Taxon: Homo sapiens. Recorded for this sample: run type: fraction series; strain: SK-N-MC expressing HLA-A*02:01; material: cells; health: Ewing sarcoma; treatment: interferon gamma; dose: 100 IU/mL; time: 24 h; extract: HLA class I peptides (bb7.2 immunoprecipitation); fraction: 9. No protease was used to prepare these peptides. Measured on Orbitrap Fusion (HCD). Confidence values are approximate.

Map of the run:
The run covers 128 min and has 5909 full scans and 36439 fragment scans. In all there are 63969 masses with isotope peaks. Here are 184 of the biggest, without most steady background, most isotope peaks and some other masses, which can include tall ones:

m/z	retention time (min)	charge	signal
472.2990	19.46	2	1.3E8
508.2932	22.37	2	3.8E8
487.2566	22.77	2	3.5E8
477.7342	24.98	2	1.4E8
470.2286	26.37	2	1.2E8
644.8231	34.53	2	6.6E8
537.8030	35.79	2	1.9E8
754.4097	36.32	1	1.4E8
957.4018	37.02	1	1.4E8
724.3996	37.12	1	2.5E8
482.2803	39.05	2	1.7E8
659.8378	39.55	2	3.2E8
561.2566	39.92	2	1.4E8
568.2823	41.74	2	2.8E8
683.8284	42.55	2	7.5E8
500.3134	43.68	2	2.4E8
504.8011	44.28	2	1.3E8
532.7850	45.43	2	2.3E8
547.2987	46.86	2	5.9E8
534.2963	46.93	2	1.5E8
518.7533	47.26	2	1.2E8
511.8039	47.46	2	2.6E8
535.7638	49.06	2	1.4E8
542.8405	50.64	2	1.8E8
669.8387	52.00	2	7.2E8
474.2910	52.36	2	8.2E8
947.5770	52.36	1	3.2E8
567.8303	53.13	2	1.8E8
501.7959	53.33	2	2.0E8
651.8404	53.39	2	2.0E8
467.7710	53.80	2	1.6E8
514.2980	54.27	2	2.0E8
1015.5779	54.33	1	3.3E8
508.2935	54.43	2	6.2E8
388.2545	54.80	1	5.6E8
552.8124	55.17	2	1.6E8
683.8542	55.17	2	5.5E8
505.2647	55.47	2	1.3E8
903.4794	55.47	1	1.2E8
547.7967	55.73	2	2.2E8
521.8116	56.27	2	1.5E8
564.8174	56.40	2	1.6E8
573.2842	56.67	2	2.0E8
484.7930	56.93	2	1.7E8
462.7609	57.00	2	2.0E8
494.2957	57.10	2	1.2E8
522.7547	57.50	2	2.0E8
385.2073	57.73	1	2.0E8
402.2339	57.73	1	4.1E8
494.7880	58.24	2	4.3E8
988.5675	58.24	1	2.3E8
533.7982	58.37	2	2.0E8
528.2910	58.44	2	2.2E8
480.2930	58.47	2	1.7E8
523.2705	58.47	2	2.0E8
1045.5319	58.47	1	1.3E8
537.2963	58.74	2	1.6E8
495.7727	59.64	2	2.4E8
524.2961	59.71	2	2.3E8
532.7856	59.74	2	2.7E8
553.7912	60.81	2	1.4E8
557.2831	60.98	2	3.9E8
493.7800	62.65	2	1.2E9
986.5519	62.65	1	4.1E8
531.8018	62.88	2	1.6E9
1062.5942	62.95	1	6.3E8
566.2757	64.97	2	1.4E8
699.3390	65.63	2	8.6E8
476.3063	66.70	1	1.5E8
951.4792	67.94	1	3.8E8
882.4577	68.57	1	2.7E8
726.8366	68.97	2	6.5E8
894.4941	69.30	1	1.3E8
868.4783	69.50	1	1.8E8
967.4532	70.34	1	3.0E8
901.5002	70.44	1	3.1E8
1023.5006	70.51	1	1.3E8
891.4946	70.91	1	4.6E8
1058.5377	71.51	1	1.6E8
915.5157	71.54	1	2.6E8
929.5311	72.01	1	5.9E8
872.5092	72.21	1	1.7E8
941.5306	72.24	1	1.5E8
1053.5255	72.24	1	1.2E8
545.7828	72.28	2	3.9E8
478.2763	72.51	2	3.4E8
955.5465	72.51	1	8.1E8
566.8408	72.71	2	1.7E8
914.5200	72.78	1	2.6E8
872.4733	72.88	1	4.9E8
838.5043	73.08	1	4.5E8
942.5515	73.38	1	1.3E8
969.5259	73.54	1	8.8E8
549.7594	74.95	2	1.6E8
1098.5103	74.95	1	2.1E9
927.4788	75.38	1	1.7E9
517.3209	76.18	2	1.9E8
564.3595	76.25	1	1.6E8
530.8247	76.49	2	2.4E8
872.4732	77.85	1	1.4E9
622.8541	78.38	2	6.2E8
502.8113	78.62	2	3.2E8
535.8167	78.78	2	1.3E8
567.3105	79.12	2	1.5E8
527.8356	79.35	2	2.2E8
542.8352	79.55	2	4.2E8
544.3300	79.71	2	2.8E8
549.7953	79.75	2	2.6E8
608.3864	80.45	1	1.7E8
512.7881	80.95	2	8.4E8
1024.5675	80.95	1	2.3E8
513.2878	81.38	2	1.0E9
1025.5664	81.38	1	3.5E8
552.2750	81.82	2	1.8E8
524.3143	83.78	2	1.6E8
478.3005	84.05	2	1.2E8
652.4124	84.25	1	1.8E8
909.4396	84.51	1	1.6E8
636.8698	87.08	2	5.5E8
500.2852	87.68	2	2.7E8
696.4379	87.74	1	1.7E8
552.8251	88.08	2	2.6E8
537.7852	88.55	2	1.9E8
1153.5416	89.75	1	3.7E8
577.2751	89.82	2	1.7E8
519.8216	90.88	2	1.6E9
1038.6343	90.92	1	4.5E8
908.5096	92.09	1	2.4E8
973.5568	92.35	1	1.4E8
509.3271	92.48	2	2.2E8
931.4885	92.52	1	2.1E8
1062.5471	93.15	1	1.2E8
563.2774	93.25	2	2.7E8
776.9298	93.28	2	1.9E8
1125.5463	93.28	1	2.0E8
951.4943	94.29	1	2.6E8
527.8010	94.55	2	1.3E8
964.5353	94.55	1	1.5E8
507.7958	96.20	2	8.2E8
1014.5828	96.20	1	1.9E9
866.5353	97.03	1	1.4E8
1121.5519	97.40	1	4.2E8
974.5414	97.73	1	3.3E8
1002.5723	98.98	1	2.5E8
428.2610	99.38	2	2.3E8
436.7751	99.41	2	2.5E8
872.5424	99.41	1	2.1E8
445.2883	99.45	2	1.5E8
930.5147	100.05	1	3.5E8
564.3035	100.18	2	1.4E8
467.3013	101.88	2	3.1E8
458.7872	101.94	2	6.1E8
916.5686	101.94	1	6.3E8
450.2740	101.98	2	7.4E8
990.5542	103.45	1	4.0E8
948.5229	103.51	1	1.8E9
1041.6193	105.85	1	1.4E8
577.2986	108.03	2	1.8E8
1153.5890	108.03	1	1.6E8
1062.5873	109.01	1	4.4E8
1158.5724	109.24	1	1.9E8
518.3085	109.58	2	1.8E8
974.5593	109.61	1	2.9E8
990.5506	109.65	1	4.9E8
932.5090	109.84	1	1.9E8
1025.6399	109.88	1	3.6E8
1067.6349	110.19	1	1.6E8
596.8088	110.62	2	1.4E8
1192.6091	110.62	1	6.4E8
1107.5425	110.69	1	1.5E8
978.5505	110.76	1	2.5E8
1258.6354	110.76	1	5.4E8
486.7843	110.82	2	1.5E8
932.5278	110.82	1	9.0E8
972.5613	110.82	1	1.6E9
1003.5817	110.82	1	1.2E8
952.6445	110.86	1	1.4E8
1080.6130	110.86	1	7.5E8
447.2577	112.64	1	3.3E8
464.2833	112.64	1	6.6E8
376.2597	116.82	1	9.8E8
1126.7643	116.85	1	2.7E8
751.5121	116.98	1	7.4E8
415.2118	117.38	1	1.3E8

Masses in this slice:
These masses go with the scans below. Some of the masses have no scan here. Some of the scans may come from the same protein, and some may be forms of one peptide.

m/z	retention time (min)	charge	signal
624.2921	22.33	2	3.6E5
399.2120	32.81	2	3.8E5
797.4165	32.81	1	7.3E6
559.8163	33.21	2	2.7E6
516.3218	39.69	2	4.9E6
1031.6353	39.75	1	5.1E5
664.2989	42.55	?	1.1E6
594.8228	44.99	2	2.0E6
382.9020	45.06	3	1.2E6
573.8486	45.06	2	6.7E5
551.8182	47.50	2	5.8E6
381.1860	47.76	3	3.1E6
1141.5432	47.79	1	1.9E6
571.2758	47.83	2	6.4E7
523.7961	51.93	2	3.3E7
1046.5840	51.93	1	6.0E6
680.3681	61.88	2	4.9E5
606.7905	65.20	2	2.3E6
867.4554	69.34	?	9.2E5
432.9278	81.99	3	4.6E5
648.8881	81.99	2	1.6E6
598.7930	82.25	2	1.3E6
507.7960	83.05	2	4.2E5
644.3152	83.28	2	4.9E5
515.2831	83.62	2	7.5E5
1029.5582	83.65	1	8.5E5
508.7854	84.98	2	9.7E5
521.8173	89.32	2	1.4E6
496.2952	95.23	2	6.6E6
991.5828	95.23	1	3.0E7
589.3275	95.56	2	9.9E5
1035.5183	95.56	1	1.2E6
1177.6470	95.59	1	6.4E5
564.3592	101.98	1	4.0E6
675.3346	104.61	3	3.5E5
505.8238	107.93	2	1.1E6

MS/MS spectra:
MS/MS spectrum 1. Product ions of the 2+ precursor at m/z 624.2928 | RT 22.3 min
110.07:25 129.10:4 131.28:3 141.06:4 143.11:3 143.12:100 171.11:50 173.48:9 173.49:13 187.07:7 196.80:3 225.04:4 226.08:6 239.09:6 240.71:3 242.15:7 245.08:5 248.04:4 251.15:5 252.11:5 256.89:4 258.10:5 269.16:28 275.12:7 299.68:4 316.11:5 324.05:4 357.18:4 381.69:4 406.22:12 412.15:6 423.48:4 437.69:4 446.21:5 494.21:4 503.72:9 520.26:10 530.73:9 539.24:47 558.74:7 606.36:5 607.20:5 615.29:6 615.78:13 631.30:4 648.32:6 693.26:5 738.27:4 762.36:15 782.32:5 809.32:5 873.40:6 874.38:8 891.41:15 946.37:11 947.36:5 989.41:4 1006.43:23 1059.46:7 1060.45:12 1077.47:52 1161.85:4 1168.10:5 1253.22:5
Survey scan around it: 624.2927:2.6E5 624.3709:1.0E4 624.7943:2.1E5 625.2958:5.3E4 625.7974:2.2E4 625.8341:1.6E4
Identified fragments: 269.16: y2 +HL | 406.22: y3 +H | 520.26: y4 +N | 648.32: y5 +Q | 762.36: y6 +N | 381.69: y6++ | 891.41: y7 +E | 446.21: y7++ | 1006.43: y8 +D | 503.72: y8++ | 1077.47: y9 +A | 539.24: y9++ | 171.11: b2 +AV | 242.15: b3 +A | 357.18: b4 +D | 558.74: b10++ | 251.15: y2-H2O | 631.30: y5-NH3 | 873.40: y7-H2O | 874.38: y7-NH3 | 437.69: y7-NH3++ | 989.41: y8-NH3 | 1059.46: y9-H2O | 1060.45: y9-NH3 | 530.73: y9-NH3++ | 143.12: a2 | 615.29: precursor-H2O++ | 615.78: precursor-NH3++ | 187.07: internal AD | 245.08: internal DE | 252.11: internal NH | 275.12: internal HH | 316.11: internal ADE | 494.21: internal NQNH | 110.07: immonium H
Best hit: AVADENQNHHL
Confidence: 99%

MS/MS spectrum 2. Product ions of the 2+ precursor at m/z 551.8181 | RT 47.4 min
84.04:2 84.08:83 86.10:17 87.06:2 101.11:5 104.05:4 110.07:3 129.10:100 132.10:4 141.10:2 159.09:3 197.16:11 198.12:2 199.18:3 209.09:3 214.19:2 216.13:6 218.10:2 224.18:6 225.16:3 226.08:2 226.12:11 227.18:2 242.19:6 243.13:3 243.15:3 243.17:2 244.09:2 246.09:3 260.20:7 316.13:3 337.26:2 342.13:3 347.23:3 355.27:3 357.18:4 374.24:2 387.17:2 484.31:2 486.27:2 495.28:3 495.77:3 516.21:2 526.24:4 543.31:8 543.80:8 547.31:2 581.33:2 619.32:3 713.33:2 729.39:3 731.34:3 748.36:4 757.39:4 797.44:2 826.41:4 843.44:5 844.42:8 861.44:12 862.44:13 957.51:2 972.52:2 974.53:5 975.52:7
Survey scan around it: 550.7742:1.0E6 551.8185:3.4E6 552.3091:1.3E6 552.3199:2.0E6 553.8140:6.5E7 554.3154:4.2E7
Identified fragments: 132.10: y1 +L | 260.20: y2 +K | 374.24: y3 +N | 619.32: y5 +NM | 748.36: y6 +E | 861.44: y7 +L | 974.53: y8 +L | 242.19: b2 +KL | 355.27: b3 +L | 484.31: b4 +E | 729.39: b6 +NM | 843.44: b7 +N | 486.27: b8++ +K | 243.17: y2-NH3 | 731.34: y6-NH3 | 844.42: y7-NH3 | 957.51: y8-NH3 | 224.18: b2-H2O | 225.16: b2-NH3 | 337.26: b3-H2O | 581.33: b5-NH3 | 826.41: b7-NH3 | 101.11: a1 | 214.19: a2 | 543.31: precursor-NH3++ | 357.18: internal LEN | 84.04: immonium E-H2O | 84.08: immonium K-NH3 | 86.10: immonium L/I | 87.06: immonium N | 104.05: immonium M | 543.80: precursor-NH3++ isotope
Best hit: KLLENMNKL
Confidence: 99%

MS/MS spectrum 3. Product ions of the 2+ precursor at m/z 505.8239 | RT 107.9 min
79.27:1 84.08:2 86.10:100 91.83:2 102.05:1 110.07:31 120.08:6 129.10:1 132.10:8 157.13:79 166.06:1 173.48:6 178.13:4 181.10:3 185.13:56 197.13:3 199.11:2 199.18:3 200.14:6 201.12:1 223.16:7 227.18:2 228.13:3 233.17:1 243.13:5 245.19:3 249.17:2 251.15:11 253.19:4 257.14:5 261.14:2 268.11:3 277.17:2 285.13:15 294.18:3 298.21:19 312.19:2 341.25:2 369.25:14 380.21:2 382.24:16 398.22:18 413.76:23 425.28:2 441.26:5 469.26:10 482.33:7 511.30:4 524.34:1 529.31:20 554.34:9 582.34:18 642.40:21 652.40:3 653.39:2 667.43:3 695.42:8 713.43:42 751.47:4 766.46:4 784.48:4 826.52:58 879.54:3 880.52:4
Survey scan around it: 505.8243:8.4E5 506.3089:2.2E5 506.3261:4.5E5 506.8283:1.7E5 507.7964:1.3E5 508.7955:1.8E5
Identified fragments: 132.10: y1 +L | 245.19: y2 +L | 382.24: y3 +H | 529.31: y4 +F | 642.40: y5 +L | 713.43: y6 +A | 826.52: y7 +I | 413.76: y7++ | 185.13: b2 +AI | 298.21: b3 +I | 369.25: b4 +A | 482.33: b5 +L | 766.46: b7 +FH | 879.54: b8 +L | 227.18: y2-H2O | 511.30: y4-H2O | 157.13: a2 | 341.25: a4 | 223.16: internal HL-CO | 251.15: internal HL | 257.14: internal FH-CO | 285.13: internal FH | 398.22: internal LFH | 469.26: internal ALFH | 86.10: immonium L/I | 110.07: immonium H | 120.08: immonium F
Best hit: AIIALFHLL
Confidence: 99%

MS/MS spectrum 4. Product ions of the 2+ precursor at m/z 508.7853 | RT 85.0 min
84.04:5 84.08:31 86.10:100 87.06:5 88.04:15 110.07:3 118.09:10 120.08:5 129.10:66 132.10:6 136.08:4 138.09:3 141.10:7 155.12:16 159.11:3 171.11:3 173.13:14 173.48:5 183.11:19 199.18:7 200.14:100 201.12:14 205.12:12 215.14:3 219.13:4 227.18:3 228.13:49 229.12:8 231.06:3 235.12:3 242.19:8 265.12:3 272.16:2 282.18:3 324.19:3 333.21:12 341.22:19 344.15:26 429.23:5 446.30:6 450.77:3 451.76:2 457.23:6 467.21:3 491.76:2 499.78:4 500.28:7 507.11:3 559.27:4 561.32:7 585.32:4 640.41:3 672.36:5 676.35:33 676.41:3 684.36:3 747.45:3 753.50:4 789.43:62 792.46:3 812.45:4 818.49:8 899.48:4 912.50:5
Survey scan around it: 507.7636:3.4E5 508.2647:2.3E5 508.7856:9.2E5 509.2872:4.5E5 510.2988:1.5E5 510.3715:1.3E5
Identified fragments: 118.09: y1 +V | 205.12: y2 +S | 333.21: y3 +K | 446.30: y4 +L | 561.32: y5 +D | 676.35: y6 +D | 789.43: y7 +L | 451.76: y8++ +L | 228.13: b2 +NL | 341.22: b3 +L | 684.36: b6 +DDL | 812.45: b7 +K | 899.48: b8 +S | 215.14: y4-NH3++ | 272.16: y5-H2O++ | 324.19: b3-NH3 | 87.06: a1 | 200.14: a2 | 499.78: precursor-H2O++ | 199.18: internal LL-CO | 201.12: internal LD-CO | 227.18: internal LL | 229.12: internal LD | 231.06: internal DD | 242.19: internal LK | 344.15: internal LDD | 457.23: internal LLDD | 84.08: immonium K-NH3 | 86.10: immonium L/I | 88.04: immonium D
Best hit: NLLDDLKSV
Confidence: 99%

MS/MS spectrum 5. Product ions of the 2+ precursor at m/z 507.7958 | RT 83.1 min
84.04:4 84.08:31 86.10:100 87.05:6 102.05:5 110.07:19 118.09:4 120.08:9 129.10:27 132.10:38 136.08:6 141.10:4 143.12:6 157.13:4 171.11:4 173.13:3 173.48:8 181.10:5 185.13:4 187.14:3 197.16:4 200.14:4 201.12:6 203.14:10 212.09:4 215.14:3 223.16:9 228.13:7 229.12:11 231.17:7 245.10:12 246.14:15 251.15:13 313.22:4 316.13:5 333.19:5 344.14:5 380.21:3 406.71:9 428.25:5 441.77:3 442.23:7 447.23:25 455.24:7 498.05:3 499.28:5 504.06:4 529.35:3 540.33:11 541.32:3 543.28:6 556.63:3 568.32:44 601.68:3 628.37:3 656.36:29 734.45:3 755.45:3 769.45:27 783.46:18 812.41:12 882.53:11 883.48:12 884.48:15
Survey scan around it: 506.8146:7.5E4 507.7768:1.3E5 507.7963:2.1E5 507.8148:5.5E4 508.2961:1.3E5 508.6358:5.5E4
Identified fragments: 132.10: y1 +L | 246.14: y2 +N | 200.14: b2 +KA | 313.22: b3 +L | 428.25: b4 +D | 543.28: b5 +D | 656.36: b6 +I | 769.45: b7 +L | 883.48: b8 +N | 228.13: y2-H2O | 229.12: y2-NH3 | 628.37: a6 | 499.28: precursor-NH3++ | 344.14: internal LDD | 84.08: immonium K-NH3 | 86.10: immonium L/I | 87.05: immonium N
Best hit: KALDDILNL
Confidence: 98%

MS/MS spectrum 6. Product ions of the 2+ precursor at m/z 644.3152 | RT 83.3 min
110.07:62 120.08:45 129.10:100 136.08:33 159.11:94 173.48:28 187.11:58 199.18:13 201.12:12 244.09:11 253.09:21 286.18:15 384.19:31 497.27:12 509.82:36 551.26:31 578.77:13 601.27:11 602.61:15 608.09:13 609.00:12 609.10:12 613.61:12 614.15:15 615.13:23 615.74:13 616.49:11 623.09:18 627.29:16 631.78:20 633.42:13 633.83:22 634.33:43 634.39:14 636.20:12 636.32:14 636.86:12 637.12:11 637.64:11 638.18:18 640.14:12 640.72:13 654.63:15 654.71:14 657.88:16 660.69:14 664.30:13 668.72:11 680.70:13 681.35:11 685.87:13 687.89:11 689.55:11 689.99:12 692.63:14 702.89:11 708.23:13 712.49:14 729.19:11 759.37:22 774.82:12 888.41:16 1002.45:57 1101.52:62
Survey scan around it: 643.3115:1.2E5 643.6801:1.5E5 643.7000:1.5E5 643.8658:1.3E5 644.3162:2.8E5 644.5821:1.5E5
Identified fragments: 384.19: y3 +HDL | 497.27: y4 +L | 759.37: y6 +DF | 888.41: y7 +E | 1002.45: y8 +N | 1101.52: y9 +V | 551.26: y9++ | 187.11: b2 +SV | 286.18: b3 +V | 578.77: b10++ | 159.11: a2 | 110.07: immonium H | 120.08: immonium F
Best hit: SVVNEDFLHDL
Confidence: 99%

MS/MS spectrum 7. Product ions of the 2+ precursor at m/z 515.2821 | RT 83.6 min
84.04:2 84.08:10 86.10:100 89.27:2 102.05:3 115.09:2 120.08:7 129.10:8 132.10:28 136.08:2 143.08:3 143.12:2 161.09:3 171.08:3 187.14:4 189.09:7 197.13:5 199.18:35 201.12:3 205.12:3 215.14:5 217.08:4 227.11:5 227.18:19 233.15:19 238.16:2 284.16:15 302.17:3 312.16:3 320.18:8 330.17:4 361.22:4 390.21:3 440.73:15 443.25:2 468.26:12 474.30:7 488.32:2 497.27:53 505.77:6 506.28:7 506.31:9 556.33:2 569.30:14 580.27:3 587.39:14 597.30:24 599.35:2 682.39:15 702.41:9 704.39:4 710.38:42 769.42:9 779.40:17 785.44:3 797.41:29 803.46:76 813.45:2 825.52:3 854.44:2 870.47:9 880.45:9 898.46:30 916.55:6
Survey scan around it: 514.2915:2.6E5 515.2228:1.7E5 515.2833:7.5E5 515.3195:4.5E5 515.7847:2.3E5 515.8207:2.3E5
Identified fragments: 132.10: y1 +L | 233.15: y2 +T | 320.18: y3 +S | 312.16: b3 +[-17.0265]-QLS | 468.26: b4 +R | 597.30: b5 +E | 710.38: b6 +L | 797.41: b7 +S | 898.46: b8 +T | 215.14: y2-H2O | 302.17: y3-H2O | 580.27: b5-NH3 | 779.40: b7-H2O | 390.21: b7-H2O++ | 880.45: b8-H2O | 440.73: b8-H2O++ | 84.04: a1 | 197.13: a2 | 284.16: a3 | 569.30: a5 | 682.39: a6 | 769.42: a7 | 870.47: a8 | 506.28: precursor-H2O++ | 161.09: internal ST-CO | 171.08: internal ST-H2O | 189.09: internal ST | 201.12: internal LS | 330.17: internal ELS | 86.10: immonium L/I | 102.05: immonium E
Best hit: [-17.0265]-QLSRELSTL
Confidence: 99%
Likely interfering peptide: IITDLLRSV [z=2] - 205.12: y2 | 227.18: b2 | 361.22: y3 | 443.25: b4 | 474.30: y4 | 556.33: b5 | 587.39: y5 | 702.41: y6 | 803.46: y7 | 825.52: b7 | 916.55: y8

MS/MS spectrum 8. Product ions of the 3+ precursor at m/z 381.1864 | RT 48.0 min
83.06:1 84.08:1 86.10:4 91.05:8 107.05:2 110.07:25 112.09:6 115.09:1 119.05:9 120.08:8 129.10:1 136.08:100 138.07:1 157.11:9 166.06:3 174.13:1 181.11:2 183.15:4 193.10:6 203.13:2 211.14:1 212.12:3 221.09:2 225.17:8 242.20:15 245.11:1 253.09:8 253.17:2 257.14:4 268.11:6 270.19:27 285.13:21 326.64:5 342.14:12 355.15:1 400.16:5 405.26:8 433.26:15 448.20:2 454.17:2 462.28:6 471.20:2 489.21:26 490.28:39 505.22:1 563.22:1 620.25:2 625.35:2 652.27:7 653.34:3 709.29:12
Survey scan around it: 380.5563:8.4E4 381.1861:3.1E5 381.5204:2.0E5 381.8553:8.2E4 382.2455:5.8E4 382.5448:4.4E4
Identified fragments: 342.14: y3 +HDA | 489.21: y4 +F | 245.11: y4++ | 652.27: y5 +Y | 326.64: y5++ | 709.29: y6 +G | 355.15: y6++ | 270.19: b2 +RL | 433.26: b3 +Y | 490.28: b4 +G | 653.34: b5 +Y | 471.20: y4-H2O | 253.17: b2-NH3 | 242.20: a2 | 405.26: a3 | 462.28: a4 | 625.35: a5 | 193.10: internal YG-CO | 221.09: internal YG | 253.09: internal HD | 257.14: internal FH-CO | 285.13: internal FH | 400.16: internal FHD | 448.20: internal YFH | 505.22: internal GYFH | 563.22: internal YFHD | 86.10: immonium L/I | 110.07: immonium H | 112.09: immonium R-NH3 | 120.08: immonium F | 136.08: immonium Y
Best hit: RLYGYFHDA
Confidence: 99%

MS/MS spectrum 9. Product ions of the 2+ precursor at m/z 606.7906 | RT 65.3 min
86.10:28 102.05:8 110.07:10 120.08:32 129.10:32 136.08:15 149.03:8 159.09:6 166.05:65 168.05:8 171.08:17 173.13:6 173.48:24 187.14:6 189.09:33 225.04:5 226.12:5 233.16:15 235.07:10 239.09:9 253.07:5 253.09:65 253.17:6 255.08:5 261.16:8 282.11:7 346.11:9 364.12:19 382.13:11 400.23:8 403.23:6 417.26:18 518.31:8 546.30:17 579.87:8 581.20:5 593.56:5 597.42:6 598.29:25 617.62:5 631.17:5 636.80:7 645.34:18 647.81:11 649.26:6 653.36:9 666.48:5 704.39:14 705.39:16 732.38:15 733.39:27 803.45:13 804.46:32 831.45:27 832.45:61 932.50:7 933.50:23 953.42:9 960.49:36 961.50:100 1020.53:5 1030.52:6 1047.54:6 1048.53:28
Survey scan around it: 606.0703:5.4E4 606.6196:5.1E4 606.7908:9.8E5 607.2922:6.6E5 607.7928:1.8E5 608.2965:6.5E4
Identified fragments: 166.05: y1 +M[+15.9949] | 253.09: y2 +S | 382.13: y3 +E | 261.16: b2 +FL | 417.26: b3 +R | 546.30: b4 +E | 732.38: b5 +W | 831.45: b6 +V | 960.49: b7 +E | 189.09: y2-CH4SO | 235.07: y2-H2O | 364.12: y3-H2O | 649.26: y5-H2O | 400.23: b3-NH3 | 233.16: a2 | 518.31: a4 | 704.39: a5 | 803.45: a6 | 932.50: a7 | 86.10: immonium L/I | 102.05: immonium E | 120.08: immonium F | 159.09: immonium W
Best hit: FLREWVESM[+15.9949]
Confidence: 99%

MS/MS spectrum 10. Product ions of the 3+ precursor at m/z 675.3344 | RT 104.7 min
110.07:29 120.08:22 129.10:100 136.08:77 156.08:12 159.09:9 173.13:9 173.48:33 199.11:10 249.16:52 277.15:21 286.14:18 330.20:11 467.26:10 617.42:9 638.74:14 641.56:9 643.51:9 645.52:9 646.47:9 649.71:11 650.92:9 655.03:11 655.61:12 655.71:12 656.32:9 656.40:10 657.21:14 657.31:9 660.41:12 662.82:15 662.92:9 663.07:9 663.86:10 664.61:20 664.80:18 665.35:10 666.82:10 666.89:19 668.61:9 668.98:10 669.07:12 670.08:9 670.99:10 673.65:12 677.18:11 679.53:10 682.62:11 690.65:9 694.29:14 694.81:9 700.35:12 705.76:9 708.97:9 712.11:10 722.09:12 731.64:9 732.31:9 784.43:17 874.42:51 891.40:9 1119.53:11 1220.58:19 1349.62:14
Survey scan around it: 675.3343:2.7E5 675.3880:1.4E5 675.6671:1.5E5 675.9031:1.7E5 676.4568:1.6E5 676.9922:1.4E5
Identified fragments: nothing assigned
Best hit: no confident match

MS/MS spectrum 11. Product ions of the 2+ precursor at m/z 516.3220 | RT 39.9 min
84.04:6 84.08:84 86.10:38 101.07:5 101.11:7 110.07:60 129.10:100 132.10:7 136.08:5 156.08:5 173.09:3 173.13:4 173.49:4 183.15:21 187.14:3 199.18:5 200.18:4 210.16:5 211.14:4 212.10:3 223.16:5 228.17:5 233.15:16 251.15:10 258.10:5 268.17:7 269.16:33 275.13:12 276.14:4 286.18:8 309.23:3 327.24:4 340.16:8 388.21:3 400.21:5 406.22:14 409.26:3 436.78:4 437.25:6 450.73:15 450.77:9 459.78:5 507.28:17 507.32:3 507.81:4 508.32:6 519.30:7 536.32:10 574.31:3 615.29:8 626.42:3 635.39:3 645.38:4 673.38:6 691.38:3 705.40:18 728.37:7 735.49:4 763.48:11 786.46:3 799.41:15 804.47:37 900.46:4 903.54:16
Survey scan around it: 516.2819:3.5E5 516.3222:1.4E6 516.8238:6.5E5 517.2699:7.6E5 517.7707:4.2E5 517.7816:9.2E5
Identified fragments: 132.10: y1 +L | 269.16: y2 +H | 406.22: y3 +H | 519.30: y4 +L | 705.40: y6 +SV | 804.47: y7 +V | 903.54: y8 +V | 228.17: b2 +KV | 327.24: b3 +V | 626.42: b6 +SVL | 763.48: b7 +H | 450.77: b8++ +H | 251.15: y2-H2O | 388.21: y3-H2O | 786.46: y7-H2O | 210.16: b2-H2O | 211.14: b2-NH3 | 309.23: b3-H2O | 101.11: a1 | 200.18: a2 | 735.49: a7 | 507.32: precursor-H2O++ | 507.81: precursor-NH3++ | 268.17: internal VVS-H2O | 286.18: internal VVS | 437.25: internal SVLH | 84.08: immonium K-NH3 | 86.10: immonium L/I | 110.07: immonium H
Best hit: KVVSVLHHL
Confidence: 99%

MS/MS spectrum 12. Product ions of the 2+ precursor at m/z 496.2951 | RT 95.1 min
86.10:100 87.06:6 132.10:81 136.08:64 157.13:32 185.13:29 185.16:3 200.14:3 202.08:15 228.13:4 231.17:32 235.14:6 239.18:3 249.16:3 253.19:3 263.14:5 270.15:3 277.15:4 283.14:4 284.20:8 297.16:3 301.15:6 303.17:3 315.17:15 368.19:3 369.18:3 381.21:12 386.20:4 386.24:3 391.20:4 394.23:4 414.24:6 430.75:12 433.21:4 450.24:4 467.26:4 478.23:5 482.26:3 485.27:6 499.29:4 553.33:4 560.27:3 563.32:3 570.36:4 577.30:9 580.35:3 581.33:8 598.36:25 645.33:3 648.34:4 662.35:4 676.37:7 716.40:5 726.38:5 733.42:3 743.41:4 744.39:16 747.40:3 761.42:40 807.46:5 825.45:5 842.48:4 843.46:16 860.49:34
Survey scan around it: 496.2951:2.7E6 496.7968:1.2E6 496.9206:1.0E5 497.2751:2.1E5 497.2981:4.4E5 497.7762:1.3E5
Identified fragments: 132.10: y1 +I | 231.17: y2 +V | 394.23: y3 +Y | 807.46: y7 | 185.13: b2 +AL | 284.20: b3 +V | 485.27: b5 +SN | 598.36: b6 +L | 761.42: b7 +Y | 860.49: b8 +V | 467.26: b5-H2O | 580.35: b6-H2O | 581.33: b6-NH3 | 743.41: b7-H2O | 744.39: b7-NH3 | 842.48: b8-H2O | 843.46: b8-NH3 | 157.13: a2 | 570.36: a6 | 733.42: a7 | 200.14: internal NL-CO | 202.08: internal SN | 228.13: internal NL | 235.14: internal YV-CO | 249.16: internal LY-CO | 263.14: internal YV | 277.15: internal LY | 283.14: internal VSN-H2O | 297.16: internal SNL-H2O | 301.15: internal VSN | 315.17: internal SNL | 391.20: internal NLY | 414.24: internal LVSN | 478.23: internal SNLY | 86.10: immonium L/I | 87.06: immonium N | 136.08: immonium Y
Best hit: ALVSNLYVI
Confidence: 98%

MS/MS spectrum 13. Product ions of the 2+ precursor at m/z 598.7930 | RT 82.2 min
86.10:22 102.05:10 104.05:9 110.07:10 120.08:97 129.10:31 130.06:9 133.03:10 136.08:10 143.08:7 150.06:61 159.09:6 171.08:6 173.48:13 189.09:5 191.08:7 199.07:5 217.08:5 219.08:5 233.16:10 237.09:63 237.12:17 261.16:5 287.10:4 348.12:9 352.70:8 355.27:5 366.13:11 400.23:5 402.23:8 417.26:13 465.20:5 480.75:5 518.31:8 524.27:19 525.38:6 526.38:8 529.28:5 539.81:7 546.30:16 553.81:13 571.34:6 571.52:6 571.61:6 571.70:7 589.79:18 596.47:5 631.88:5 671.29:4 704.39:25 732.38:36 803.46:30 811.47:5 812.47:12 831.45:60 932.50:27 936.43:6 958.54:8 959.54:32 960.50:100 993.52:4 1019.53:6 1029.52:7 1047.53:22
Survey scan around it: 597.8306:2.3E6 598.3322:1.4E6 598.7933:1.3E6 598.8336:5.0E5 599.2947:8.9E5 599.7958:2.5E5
Compared with scan 9, this peptide measures about 16.00 Da lighter. The peaks in common include scan 9's b2, b3, b4, b5, b6 and b7. Shifted by that mass: scan 9's y1 to 150.06, y2 to 237.09, y3 to 366.13.
Identified fragments: 150.06: y1 +M | 237.09: y2 +S | 366.13: y3 +E | 465.20: y4 +V | 936.43: y7 +REW | 261.16: b2 +FL | 417.26: b3 +R | 546.30: b4 +E | 732.38: b5 +W | 831.45: b6 +V | 960.50: b7 +E | 480.75: b7++ | 1047.53: b8 +S | 524.27: b8++ | 219.08: y2-H2O | 348.12: y3-H2O | 400.23: b3-NH3 | 529.28: b4-NH3 | 1029.52: b8-H2O | 233.16: a2 | 518.31: a4 | 704.39: a5 | 803.46: a6 | 932.50: a7 | 1019.53: a8 | 589.79: precursor-H2O++ | 189.09: internal ES-CO | 199.07: internal ES-H2O | 217.08: internal ES | 86.10: immonium L/I | 102.05: immonium E | 104.05: immonium M | 120.08: immonium F | 159.09: immonium W
Best hit: FLREWVESM
Confidence: 99%
Likely interfering peptide: KIIGINGDFFA [z=2] - 237.12: y2 | 355.27: b3 | 525.38: b5 | 811.47: b8 | 958.54: b9

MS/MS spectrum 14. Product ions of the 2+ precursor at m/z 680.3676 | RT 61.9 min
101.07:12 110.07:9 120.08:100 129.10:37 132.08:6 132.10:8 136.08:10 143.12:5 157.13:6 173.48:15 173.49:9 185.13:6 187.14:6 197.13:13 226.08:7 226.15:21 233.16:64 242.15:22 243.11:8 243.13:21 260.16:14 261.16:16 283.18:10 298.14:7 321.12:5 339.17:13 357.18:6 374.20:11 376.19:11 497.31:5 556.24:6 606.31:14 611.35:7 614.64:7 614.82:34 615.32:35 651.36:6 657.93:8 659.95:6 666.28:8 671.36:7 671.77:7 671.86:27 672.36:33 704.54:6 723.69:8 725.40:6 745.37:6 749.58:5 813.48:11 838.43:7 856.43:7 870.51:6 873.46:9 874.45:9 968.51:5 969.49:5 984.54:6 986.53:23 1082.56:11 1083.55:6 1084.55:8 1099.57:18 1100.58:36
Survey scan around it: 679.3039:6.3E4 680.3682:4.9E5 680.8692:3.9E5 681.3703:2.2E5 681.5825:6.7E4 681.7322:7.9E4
Identified fragments: 132.10: y1 +I | 260.16: y2 +Q | 374.20: y3 +N | 813.48: y7 | 870.51: y8 +G | 984.54: y9 +N | 1099.57: y10 +D | 261.16: b2 +FL | 376.19: b3 +D | 873.46: b8 | 986.53: b9 +I | 1100.58: b10 +N | 614.82: b11++ +Q | 242.15: y2-H2O | 243.13: y2-NH3 | 357.18: y3-NH3 | 856.43: b8-NH3 | 1082.56: b10-H2O | 1083.55: b10-NH3 | 606.31: b11-NH3++ | 233.16: a2 | 671.36: precursor-H2O++ | 671.86: precursor-NH3++ | 226.15: internal PK | 243.11: internal NQ | 283.18: internal GPK | 101.07: immonium Q | 120.08: immonium F | 615.32: b11++ isotope | 672.36: precursor-NH3++ isotope | 1084.55: b10-NH3 isotope
Best hit: FLDNGPKTINQI
Confidence: 99%

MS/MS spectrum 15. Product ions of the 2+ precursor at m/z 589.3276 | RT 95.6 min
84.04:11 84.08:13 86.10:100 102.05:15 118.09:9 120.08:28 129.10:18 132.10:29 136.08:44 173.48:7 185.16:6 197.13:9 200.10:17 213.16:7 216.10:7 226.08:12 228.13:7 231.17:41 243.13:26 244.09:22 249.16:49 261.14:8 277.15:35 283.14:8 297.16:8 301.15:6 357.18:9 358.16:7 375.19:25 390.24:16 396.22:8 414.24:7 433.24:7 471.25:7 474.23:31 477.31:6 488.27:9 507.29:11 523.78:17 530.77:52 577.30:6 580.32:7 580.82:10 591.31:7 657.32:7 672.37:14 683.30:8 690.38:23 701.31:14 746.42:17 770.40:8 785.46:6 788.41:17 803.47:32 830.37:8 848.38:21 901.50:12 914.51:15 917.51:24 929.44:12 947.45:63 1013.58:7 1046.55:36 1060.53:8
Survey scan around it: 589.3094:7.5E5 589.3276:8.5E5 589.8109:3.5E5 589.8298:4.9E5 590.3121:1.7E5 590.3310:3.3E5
Identified fragments: 132.10: y1 +L | 261.14: y2 +E | 375.19: y3 +N | 488.27: y4 +I | 788.41: y8 | 901.50: y9 +I | 277.15: b2 +YI | 390.24: b3 +I | 591.31: b6 +GGS | 690.38: b7 +V | 803.47: b8 +I | 917.51: b9 +N | 1046.55: b10 +E | 243.13: y2-H2O | 357.18: y3-H2O | 358.16: y3-NH3 | 471.25: y4-NH3 | 770.40: y8-H2O | 672.37: b7-H2O | 785.46: b8-H2O | 249.16: a2 | 580.32: precursor-H2O++ | 580.82: precursor-NH3++ | 185.16: internal VI-CO | 213.16: internal VI | 216.10: internal NE-CO | 226.08: internal NE-H2O | 228.13: internal IN | 244.09: internal NE | 301.15: internal GGSV | 414.24: internal SVIN | 84.04: immonium E-H2O | 86.10: immonium L/I | 102.05: immonium E | 136.08: immonium Y
Best hit: YIIGGSVINEL
Confidence: 99%

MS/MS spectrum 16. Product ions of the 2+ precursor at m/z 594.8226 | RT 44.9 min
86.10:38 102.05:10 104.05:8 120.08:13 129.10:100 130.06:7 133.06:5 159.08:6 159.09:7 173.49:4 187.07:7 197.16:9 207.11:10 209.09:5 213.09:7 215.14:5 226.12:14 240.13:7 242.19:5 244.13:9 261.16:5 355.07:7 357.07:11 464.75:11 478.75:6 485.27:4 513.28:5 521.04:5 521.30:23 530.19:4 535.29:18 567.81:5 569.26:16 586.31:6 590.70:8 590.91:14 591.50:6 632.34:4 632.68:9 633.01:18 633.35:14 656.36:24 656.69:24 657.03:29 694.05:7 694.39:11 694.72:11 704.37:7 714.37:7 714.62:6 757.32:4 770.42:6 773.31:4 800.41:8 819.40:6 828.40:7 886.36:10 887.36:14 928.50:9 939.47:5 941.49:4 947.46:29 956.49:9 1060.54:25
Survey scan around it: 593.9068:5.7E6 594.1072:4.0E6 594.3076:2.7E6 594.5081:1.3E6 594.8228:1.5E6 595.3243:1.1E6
Identified fragments: 704.37: y5 | 819.40: y6 +D | 947.46: y7 +Q | 1060.54: y8 +L | 242.19: b2 +KL | 485.27: b4 +QD | 770.42: b6 +RE | 956.49: b7 +W | 478.75: b7++ | 535.29: b8++ +L | 102.05: y1-H2O | 215.14: y2-H2O | 939.47: b7-NH3 | 928.50: a7 | 586.31: precursor-NH3++ | 513.28: internal LQDR | 86.10: immonium L/I | 159.09: immonium W
Best hit: KLQDREWLT
Confidence: 99%

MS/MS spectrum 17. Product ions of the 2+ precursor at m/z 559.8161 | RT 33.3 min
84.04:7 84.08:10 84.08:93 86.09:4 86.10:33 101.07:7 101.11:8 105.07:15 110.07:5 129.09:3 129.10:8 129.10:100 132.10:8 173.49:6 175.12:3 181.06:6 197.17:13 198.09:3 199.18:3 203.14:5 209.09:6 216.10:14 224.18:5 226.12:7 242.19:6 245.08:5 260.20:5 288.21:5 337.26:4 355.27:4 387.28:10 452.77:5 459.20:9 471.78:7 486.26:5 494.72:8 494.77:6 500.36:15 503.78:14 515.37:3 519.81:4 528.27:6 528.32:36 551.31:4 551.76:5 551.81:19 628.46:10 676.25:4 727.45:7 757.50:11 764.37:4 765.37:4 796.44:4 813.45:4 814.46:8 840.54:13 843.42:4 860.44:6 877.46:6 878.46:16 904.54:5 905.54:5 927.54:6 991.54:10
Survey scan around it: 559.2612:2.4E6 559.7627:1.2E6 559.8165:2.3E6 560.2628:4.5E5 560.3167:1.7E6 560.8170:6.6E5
Relative to scan 2, this peptide measures about 16.00 Da heavier. Shared peaks include scan 2's b2, b3, y1 and y2. Moved by the same mass: that scan's y6 to 764.37, y7 to 877.46.
Identified fragments: 132.10: y1 +L | 260.20: y2 +K | 764.37: y6 | 877.46: y7 +L | 242.19: b2 +KL | 355.27: b3 +L | 813.45: y7-CH4SO | 224.18: b2-H2O | 337.26: b3-H2O | 101.11: a1 | 84.04: immonium E-H2O | 84.08: immonium K-NH3 | 86.10: immonium L/I
Best hit: KLLENM[+15.9949]NKL
Confidence: 80%
Also possible: KILDTERML [10%]
Likely interfering peptide: SQM[+15.9949]EKIVRI [z=2] - 216.10: b2 | 288.21: y2 | 387.28: y3 | 500.36: y4 | 628.46: y5 | 757.50: y6 | 904.54: y7

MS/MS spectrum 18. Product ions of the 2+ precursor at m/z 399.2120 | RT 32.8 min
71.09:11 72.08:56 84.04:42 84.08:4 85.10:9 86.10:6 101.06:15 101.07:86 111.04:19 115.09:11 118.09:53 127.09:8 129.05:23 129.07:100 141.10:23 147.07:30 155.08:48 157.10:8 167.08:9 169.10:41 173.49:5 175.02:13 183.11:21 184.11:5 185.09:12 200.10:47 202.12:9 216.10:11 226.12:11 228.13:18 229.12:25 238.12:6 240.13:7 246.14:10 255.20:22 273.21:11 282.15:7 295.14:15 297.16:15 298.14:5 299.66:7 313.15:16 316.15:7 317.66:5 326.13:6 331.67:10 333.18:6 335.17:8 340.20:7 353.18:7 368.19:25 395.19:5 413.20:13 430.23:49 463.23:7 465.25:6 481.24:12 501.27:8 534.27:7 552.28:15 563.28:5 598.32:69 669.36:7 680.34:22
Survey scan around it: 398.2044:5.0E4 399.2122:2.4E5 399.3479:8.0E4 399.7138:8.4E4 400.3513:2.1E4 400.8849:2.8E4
Identified fragments: 118.09: y1 +V | 246.14: y2 +Q | 333.18: y3 +S | 430.23: y4 +P | 501.27: y5 +A | 598.32: y6 +P | 669.36: y7 +A | 129.07: b2 +GA | 200.10: b3 +A | 297.16: b4 +P | 368.19: b5 +A | 465.25: b6 +P | 552.28: b7 +S | 680.34: b8 +Q | 228.13: y2-H2O | 229.12: y2-NH3 | 316.15: y3-NH3 | 413.20: y4-NH3 | 534.27: b7-H2O | 101.07: a2 | 340.20: a5 | 141.10: internal AP-CO | 157.10: internal PS-CO | 167.08: internal PS-H2O | 169.10: internal AP | 185.09: internal PS | 216.10: internal SQ | 240.13: internal AAP | 295.14: internal PSQ-H2O | 313.15: internal PSQ | 353.18: internal PAPS | 481.24: internal PAPSQ | 72.08: immonium V | 84.04: immonium Q-NH3
Best hit: GAAPAPSQV
Confidence: 99%

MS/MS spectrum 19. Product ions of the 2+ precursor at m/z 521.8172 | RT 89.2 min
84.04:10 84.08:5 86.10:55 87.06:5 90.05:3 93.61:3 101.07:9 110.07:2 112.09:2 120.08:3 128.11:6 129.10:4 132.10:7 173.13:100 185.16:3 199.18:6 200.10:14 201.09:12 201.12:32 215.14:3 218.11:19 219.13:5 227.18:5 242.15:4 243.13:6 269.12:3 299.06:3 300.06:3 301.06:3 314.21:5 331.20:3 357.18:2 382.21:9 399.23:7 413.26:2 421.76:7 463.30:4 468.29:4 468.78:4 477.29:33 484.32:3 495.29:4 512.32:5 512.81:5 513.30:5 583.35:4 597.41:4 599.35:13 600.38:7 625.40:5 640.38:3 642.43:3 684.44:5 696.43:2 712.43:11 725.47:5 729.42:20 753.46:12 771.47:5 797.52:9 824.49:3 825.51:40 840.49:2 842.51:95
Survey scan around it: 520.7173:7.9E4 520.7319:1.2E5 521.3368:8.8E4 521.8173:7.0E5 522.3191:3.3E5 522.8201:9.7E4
Identified fragments: 90.05: y1 +A | 218.11: y2 +Q | 331.20: y3 +L | 600.38: y5 +RL | 729.42: y6 +E | 842.51: y7 +L | 421.76: y7++ | 201.12: b2 +SI | 314.21: b3 +L | 599.35: b5 +ER | 712.43: b6 +L | 825.51: b7 +L | 413.26: b7++ | 477.29: b8++ +Q | 200.10: y2-H2O | 201.09: y2-NH3 | 583.35: y5-NH3 | 468.29: b8-H2O++ | 468.78: b8-NH3++ | 173.13: a2 | 684.44: a6 | 797.52: a7 | 512.81: precursor-H2O++ | 513.30: precursor-NH3++ | 199.18: internal IL-CO | 215.14: internal LE-CO | 227.18: internal IL | 242.15: internal LQ | 243.13: internal LE | 399.23: internal LER | 512.32: internal ILER | 84.04: immonium E-H2O | 86.10: immonium L/I | 101.07: immonium Q | 112.09: immonium R-NH3
Best hit: SILERLLQA
Confidence: 99%

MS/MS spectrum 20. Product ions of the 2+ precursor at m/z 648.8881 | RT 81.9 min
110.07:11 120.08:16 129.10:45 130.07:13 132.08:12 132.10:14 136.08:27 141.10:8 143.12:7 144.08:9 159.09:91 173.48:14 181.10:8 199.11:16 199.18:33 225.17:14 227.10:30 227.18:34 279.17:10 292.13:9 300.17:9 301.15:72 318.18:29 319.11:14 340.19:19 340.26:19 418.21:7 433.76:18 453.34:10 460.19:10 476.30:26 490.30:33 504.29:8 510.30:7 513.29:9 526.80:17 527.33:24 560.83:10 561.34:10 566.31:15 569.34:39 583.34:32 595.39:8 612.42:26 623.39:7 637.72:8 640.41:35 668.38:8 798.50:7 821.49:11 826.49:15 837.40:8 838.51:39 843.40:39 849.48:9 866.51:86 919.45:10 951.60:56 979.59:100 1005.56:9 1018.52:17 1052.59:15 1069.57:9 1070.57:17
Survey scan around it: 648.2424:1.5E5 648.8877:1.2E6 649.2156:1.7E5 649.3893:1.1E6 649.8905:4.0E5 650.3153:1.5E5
Identified fragments: 132.10: y1 +L | 318.18: y2 +W | 527.33: b4 | 640.41: b5 +L | 866.51: b7 +PE | 433.76: b7++ | 979.59: b8 +L | 490.30: b8++ | 583.34: b9++ +W | 300.17: y2-H2O | 510.30: b4-NH3 | 623.39: b5-NH3 | 849.48: b7-NH3 | 612.42: a5 | 838.51: a7 | 951.60: a8 | 340.19: internal ELP | 159.09: immonium W
Best hit: RIKELPELWL
Confidence: 99%

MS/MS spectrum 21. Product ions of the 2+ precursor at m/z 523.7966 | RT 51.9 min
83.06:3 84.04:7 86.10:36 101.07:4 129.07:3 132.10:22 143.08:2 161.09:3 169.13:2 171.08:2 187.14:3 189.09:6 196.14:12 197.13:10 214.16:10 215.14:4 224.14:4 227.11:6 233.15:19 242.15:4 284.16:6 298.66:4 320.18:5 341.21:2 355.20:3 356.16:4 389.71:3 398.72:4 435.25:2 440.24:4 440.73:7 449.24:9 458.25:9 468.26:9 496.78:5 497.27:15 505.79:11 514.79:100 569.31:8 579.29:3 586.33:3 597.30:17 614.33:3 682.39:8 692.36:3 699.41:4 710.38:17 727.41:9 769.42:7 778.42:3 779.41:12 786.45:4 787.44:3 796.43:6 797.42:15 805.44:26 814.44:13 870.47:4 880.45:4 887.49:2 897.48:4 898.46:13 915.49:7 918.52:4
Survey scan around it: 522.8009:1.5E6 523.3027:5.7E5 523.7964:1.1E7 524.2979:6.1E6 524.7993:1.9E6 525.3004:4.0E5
Against scan 7, the neutral mass is about 17.03 Da heavier. The peaks in common include scan 7's y1, y2 and y3. Moved by the same mass: scan 7's b5 to 614.33, b6 to 727.41, b7 to 814.44, b8 to 915.49.
Identified fragments: 132.10: y1 +L | 233.15: y2 +T | 320.18: y3 +S | 805.44: y7 | 918.52: y8 +L | 242.15: b2 +QL | 614.33: b5 +SRE | 727.41: b6 +L | 814.44: b7 +S | 915.49: b8 +T | 458.25: b8++ | 215.14: y2-H2O | 787.44: y7-H2O | 224.14: b2-H2O | 468.26: b4-NH3 | 597.30: b5-NH3 | 298.66: b5-H2O++ | 710.38: b6-NH3 | 355.20: b6-H2O++ | 796.43: b7-H2O | 797.42: b7-NH3 | 398.72: b7-H2O++ | 897.48: b8-H2O | 898.46: b8-NH3 | 449.24: b8-H2O++ | 101.07: a1 | 214.16: a2 | 586.33: a5 | 699.41: a6 | 786.45: a7 | 887.49: a8 | 514.79: precursor-H2O++ | 161.09: internal ST-CO | 171.08: internal ST-H2O | 189.09: internal ST | 84.04: immonium E-H2O | 86.10: immonium L/I
Best hit: QLSRELSTL
Confidence: 99%

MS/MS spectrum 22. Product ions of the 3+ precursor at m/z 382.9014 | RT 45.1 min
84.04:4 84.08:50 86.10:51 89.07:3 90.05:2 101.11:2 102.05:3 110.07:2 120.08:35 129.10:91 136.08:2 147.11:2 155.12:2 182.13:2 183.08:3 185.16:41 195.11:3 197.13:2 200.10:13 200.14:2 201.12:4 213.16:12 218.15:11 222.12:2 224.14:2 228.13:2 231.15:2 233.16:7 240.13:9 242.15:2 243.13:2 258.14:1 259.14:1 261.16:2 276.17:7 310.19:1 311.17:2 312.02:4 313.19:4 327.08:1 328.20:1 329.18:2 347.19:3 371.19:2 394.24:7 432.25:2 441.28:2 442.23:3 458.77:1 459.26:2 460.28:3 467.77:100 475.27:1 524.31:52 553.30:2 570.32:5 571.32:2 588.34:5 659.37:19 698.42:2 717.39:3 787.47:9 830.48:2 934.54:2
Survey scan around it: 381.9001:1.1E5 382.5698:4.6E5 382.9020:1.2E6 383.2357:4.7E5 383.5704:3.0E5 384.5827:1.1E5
Identified fragments: 90.05: y1 +A | 218.15: y2 +K | 347.19: y3 +E | 460.28: y4 +L | 588.34: y5 +Q | 659.37: y6 +A | 787.47: y7 +K | 394.24: y7++ | 934.54: y8 +F | 467.77: y8++ | 524.31: y9++ +L | 213.16: b2 +VL | 200.14: y2-H2O | 201.12: y2-NH3 | 329.18: y3-H2O | 570.32: y5-H2O | 458.77: y8-H2O++ | 459.26: y8-NH3++ | 185.16: a2 | 200.10: internal AQ | 233.16: internal LF-CO | 240.13: internal EK-H2O | 242.15: internal QL | 243.13: internal LE | 258.14: internal EK | 261.16: internal LF | 276.17: internal FK | 313.19: internal AQL | 328.20: internal KAQ | 371.19: internal QLE | 441.28: internal KAQL | 442.23: internal AQLE | 475.27: internal FKAQ | 84.04: immonium E-H2O | 84.08: immonium K-NH3 | 86.10: immonium L/I | 101.11: immonium K | 102.05: immonium E | 120.08: immonium F
Best hit: VLFKAQLEKA
Confidence: 99%

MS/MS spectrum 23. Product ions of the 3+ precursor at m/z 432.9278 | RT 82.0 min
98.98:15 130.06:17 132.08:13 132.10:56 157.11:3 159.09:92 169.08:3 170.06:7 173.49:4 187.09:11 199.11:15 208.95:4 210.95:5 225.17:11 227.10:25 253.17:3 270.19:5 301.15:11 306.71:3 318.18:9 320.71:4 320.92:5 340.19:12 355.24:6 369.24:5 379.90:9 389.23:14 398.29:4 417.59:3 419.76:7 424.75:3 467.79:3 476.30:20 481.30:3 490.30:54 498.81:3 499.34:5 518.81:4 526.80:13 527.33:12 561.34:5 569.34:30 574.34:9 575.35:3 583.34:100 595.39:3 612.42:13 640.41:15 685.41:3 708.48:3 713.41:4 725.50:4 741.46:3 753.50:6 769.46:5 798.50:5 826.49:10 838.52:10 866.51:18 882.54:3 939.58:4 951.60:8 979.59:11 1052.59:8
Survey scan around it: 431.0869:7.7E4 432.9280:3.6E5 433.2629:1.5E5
The same neutral mass as scan 20, in a different charge state and at about the same time. The peaks in common include scan 20's b4, b5, b7, b8, b8++, b9++, y1 and y2.
Identified fragments: 132.10: y1 +L | 318.18: y2 +W | 270.19: b2 +RI | 398.29: b3 +K | 527.33: b4 +E | 640.41: b5 +L | 320.71: b5++ | 369.24: b6++ +P | 866.51: b7 +E | 979.59: b8 +L | 490.30: b8++ | 583.34: b9++ +W | 253.17: b2-NH3 | 424.75: b7-H2O++ | 481.30: b8-H2O++ | 574.34: b9-H2O++ | 499.34: a4 | 612.42: a5 | 838.52: a7 | 951.60: a8 | 199.11: internal PE-CO | 227.10: internal PE | 340.19: internal ELP | 159.09: immonium W
Best hit: RIKELPELWL
Confidence: 99%

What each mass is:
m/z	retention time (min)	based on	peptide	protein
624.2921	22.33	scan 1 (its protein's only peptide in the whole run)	AVADENQNHHL	SDF4 (rests on one peptide)
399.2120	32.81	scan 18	GAAPAPSQV	CEBPB
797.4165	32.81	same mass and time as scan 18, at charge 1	GAAPAPSQV	CEBPB
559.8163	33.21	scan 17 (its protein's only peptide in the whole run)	KLLENM[+15.9949]NKL (uncertain)	BLOC1S2, if the peptide is right (rests on one peptide)
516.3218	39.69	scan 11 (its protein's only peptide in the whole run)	KVVSVLHHL	PPFIBP1 (rests on one peptide)
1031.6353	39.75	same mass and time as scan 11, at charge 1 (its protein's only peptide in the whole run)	KVVSVLHHL	PPFIBP1 (rests on one peptide)
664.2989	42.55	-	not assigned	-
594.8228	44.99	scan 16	KLQDREWLT	EIF4G2
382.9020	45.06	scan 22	VLFKAQLEKA	AURKA
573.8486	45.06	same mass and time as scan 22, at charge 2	VLFKAQLEKA	AURKA
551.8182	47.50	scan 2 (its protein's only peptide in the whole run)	KLLENMNKL	BLOC1S2 (rests on one peptide)
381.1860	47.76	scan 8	RLYGYFHDA	AURKA
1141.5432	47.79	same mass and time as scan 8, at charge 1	RLYGYFHDA	AURKA
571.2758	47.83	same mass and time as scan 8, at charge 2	RLYGYFHDA	AURKA
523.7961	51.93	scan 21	QLSRELSTL	CEBPB
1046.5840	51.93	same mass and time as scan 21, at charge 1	QLSRELSTL	CEBPB
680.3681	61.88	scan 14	FLDNGPKTINQI	EIF4G2
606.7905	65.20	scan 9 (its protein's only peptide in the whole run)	FLREWVESM[+15.9949]	ST13P5 (or a close relative) (rests on one peptide)
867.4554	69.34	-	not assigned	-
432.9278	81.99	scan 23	RIKELPELWL	CITED2
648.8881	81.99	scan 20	RIKELPELWL	CITED2
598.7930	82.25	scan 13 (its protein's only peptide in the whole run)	FLREWVESM	ST13P5 (or a close relative) (rests on one peptide)
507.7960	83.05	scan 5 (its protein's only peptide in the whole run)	KALDDILNL	IKBKB (rests on one peptide)
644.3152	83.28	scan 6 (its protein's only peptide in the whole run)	SVVNEDFLHDL	AGPS (rests on one peptide)
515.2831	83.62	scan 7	[-17.0265]-QLSRELSTL	CEBPB
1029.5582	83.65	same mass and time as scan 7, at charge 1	[-17.0265]-QLSRELSTL	CEBPB
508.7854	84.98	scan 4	NLLDDLKSV	PSMD5
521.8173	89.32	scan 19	SILERLLQA	PSMD5
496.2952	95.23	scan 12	ALVSNLYVI	SEC61A1 (or a close relative)
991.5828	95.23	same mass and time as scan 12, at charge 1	ALVSNLYVI	SEC61A1 (or a close relative)
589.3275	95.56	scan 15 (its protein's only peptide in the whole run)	YIIGGSVINEL	DERL1 (rests on one peptide)
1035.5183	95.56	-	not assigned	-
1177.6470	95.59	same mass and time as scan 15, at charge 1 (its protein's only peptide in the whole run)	YIIGGSVINEL	DERL1 (rests on one peptide)
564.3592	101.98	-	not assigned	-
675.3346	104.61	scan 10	not assigned	-
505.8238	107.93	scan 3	AIIALFHLL	SEC61A1

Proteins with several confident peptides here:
- Scans 3 and 12: 2 peptides of Protein transport protein Sec61 subunit alpha isoform 1 (SEC61A1, P61619). These scans cover residues 212-220 and 296-304 of its 476 residues. 1 of the peptides could also come from a close relative.
- Scans 4 and 19: 2 peptides of 26S proteasome non-ATPase regulatory subunit 5 (PSMD5, Q16401). These scans cover residues 66-74 and 166-174 of its 504 residues.
- Scans 7, 18 and 21: 2 peptides of CCAAT/enhancer-binding protein beta (CEBPB, P17676). These scans cover residues 251-259 and 319-327 of its 345 residues.
- Scans 8 and 22: 2 peptides of Aurora kinase A (AURKA, O14965). These scans cover residues 163-172 and 195-203 of its 403 residues.
- Scans 14 and 16: 2 peptides of Eukaryotic translation initiation factor 4 gamma 2 (EIF4G2, P78344). These scans cover residues 315-326 and 683-691 of its 907 residues.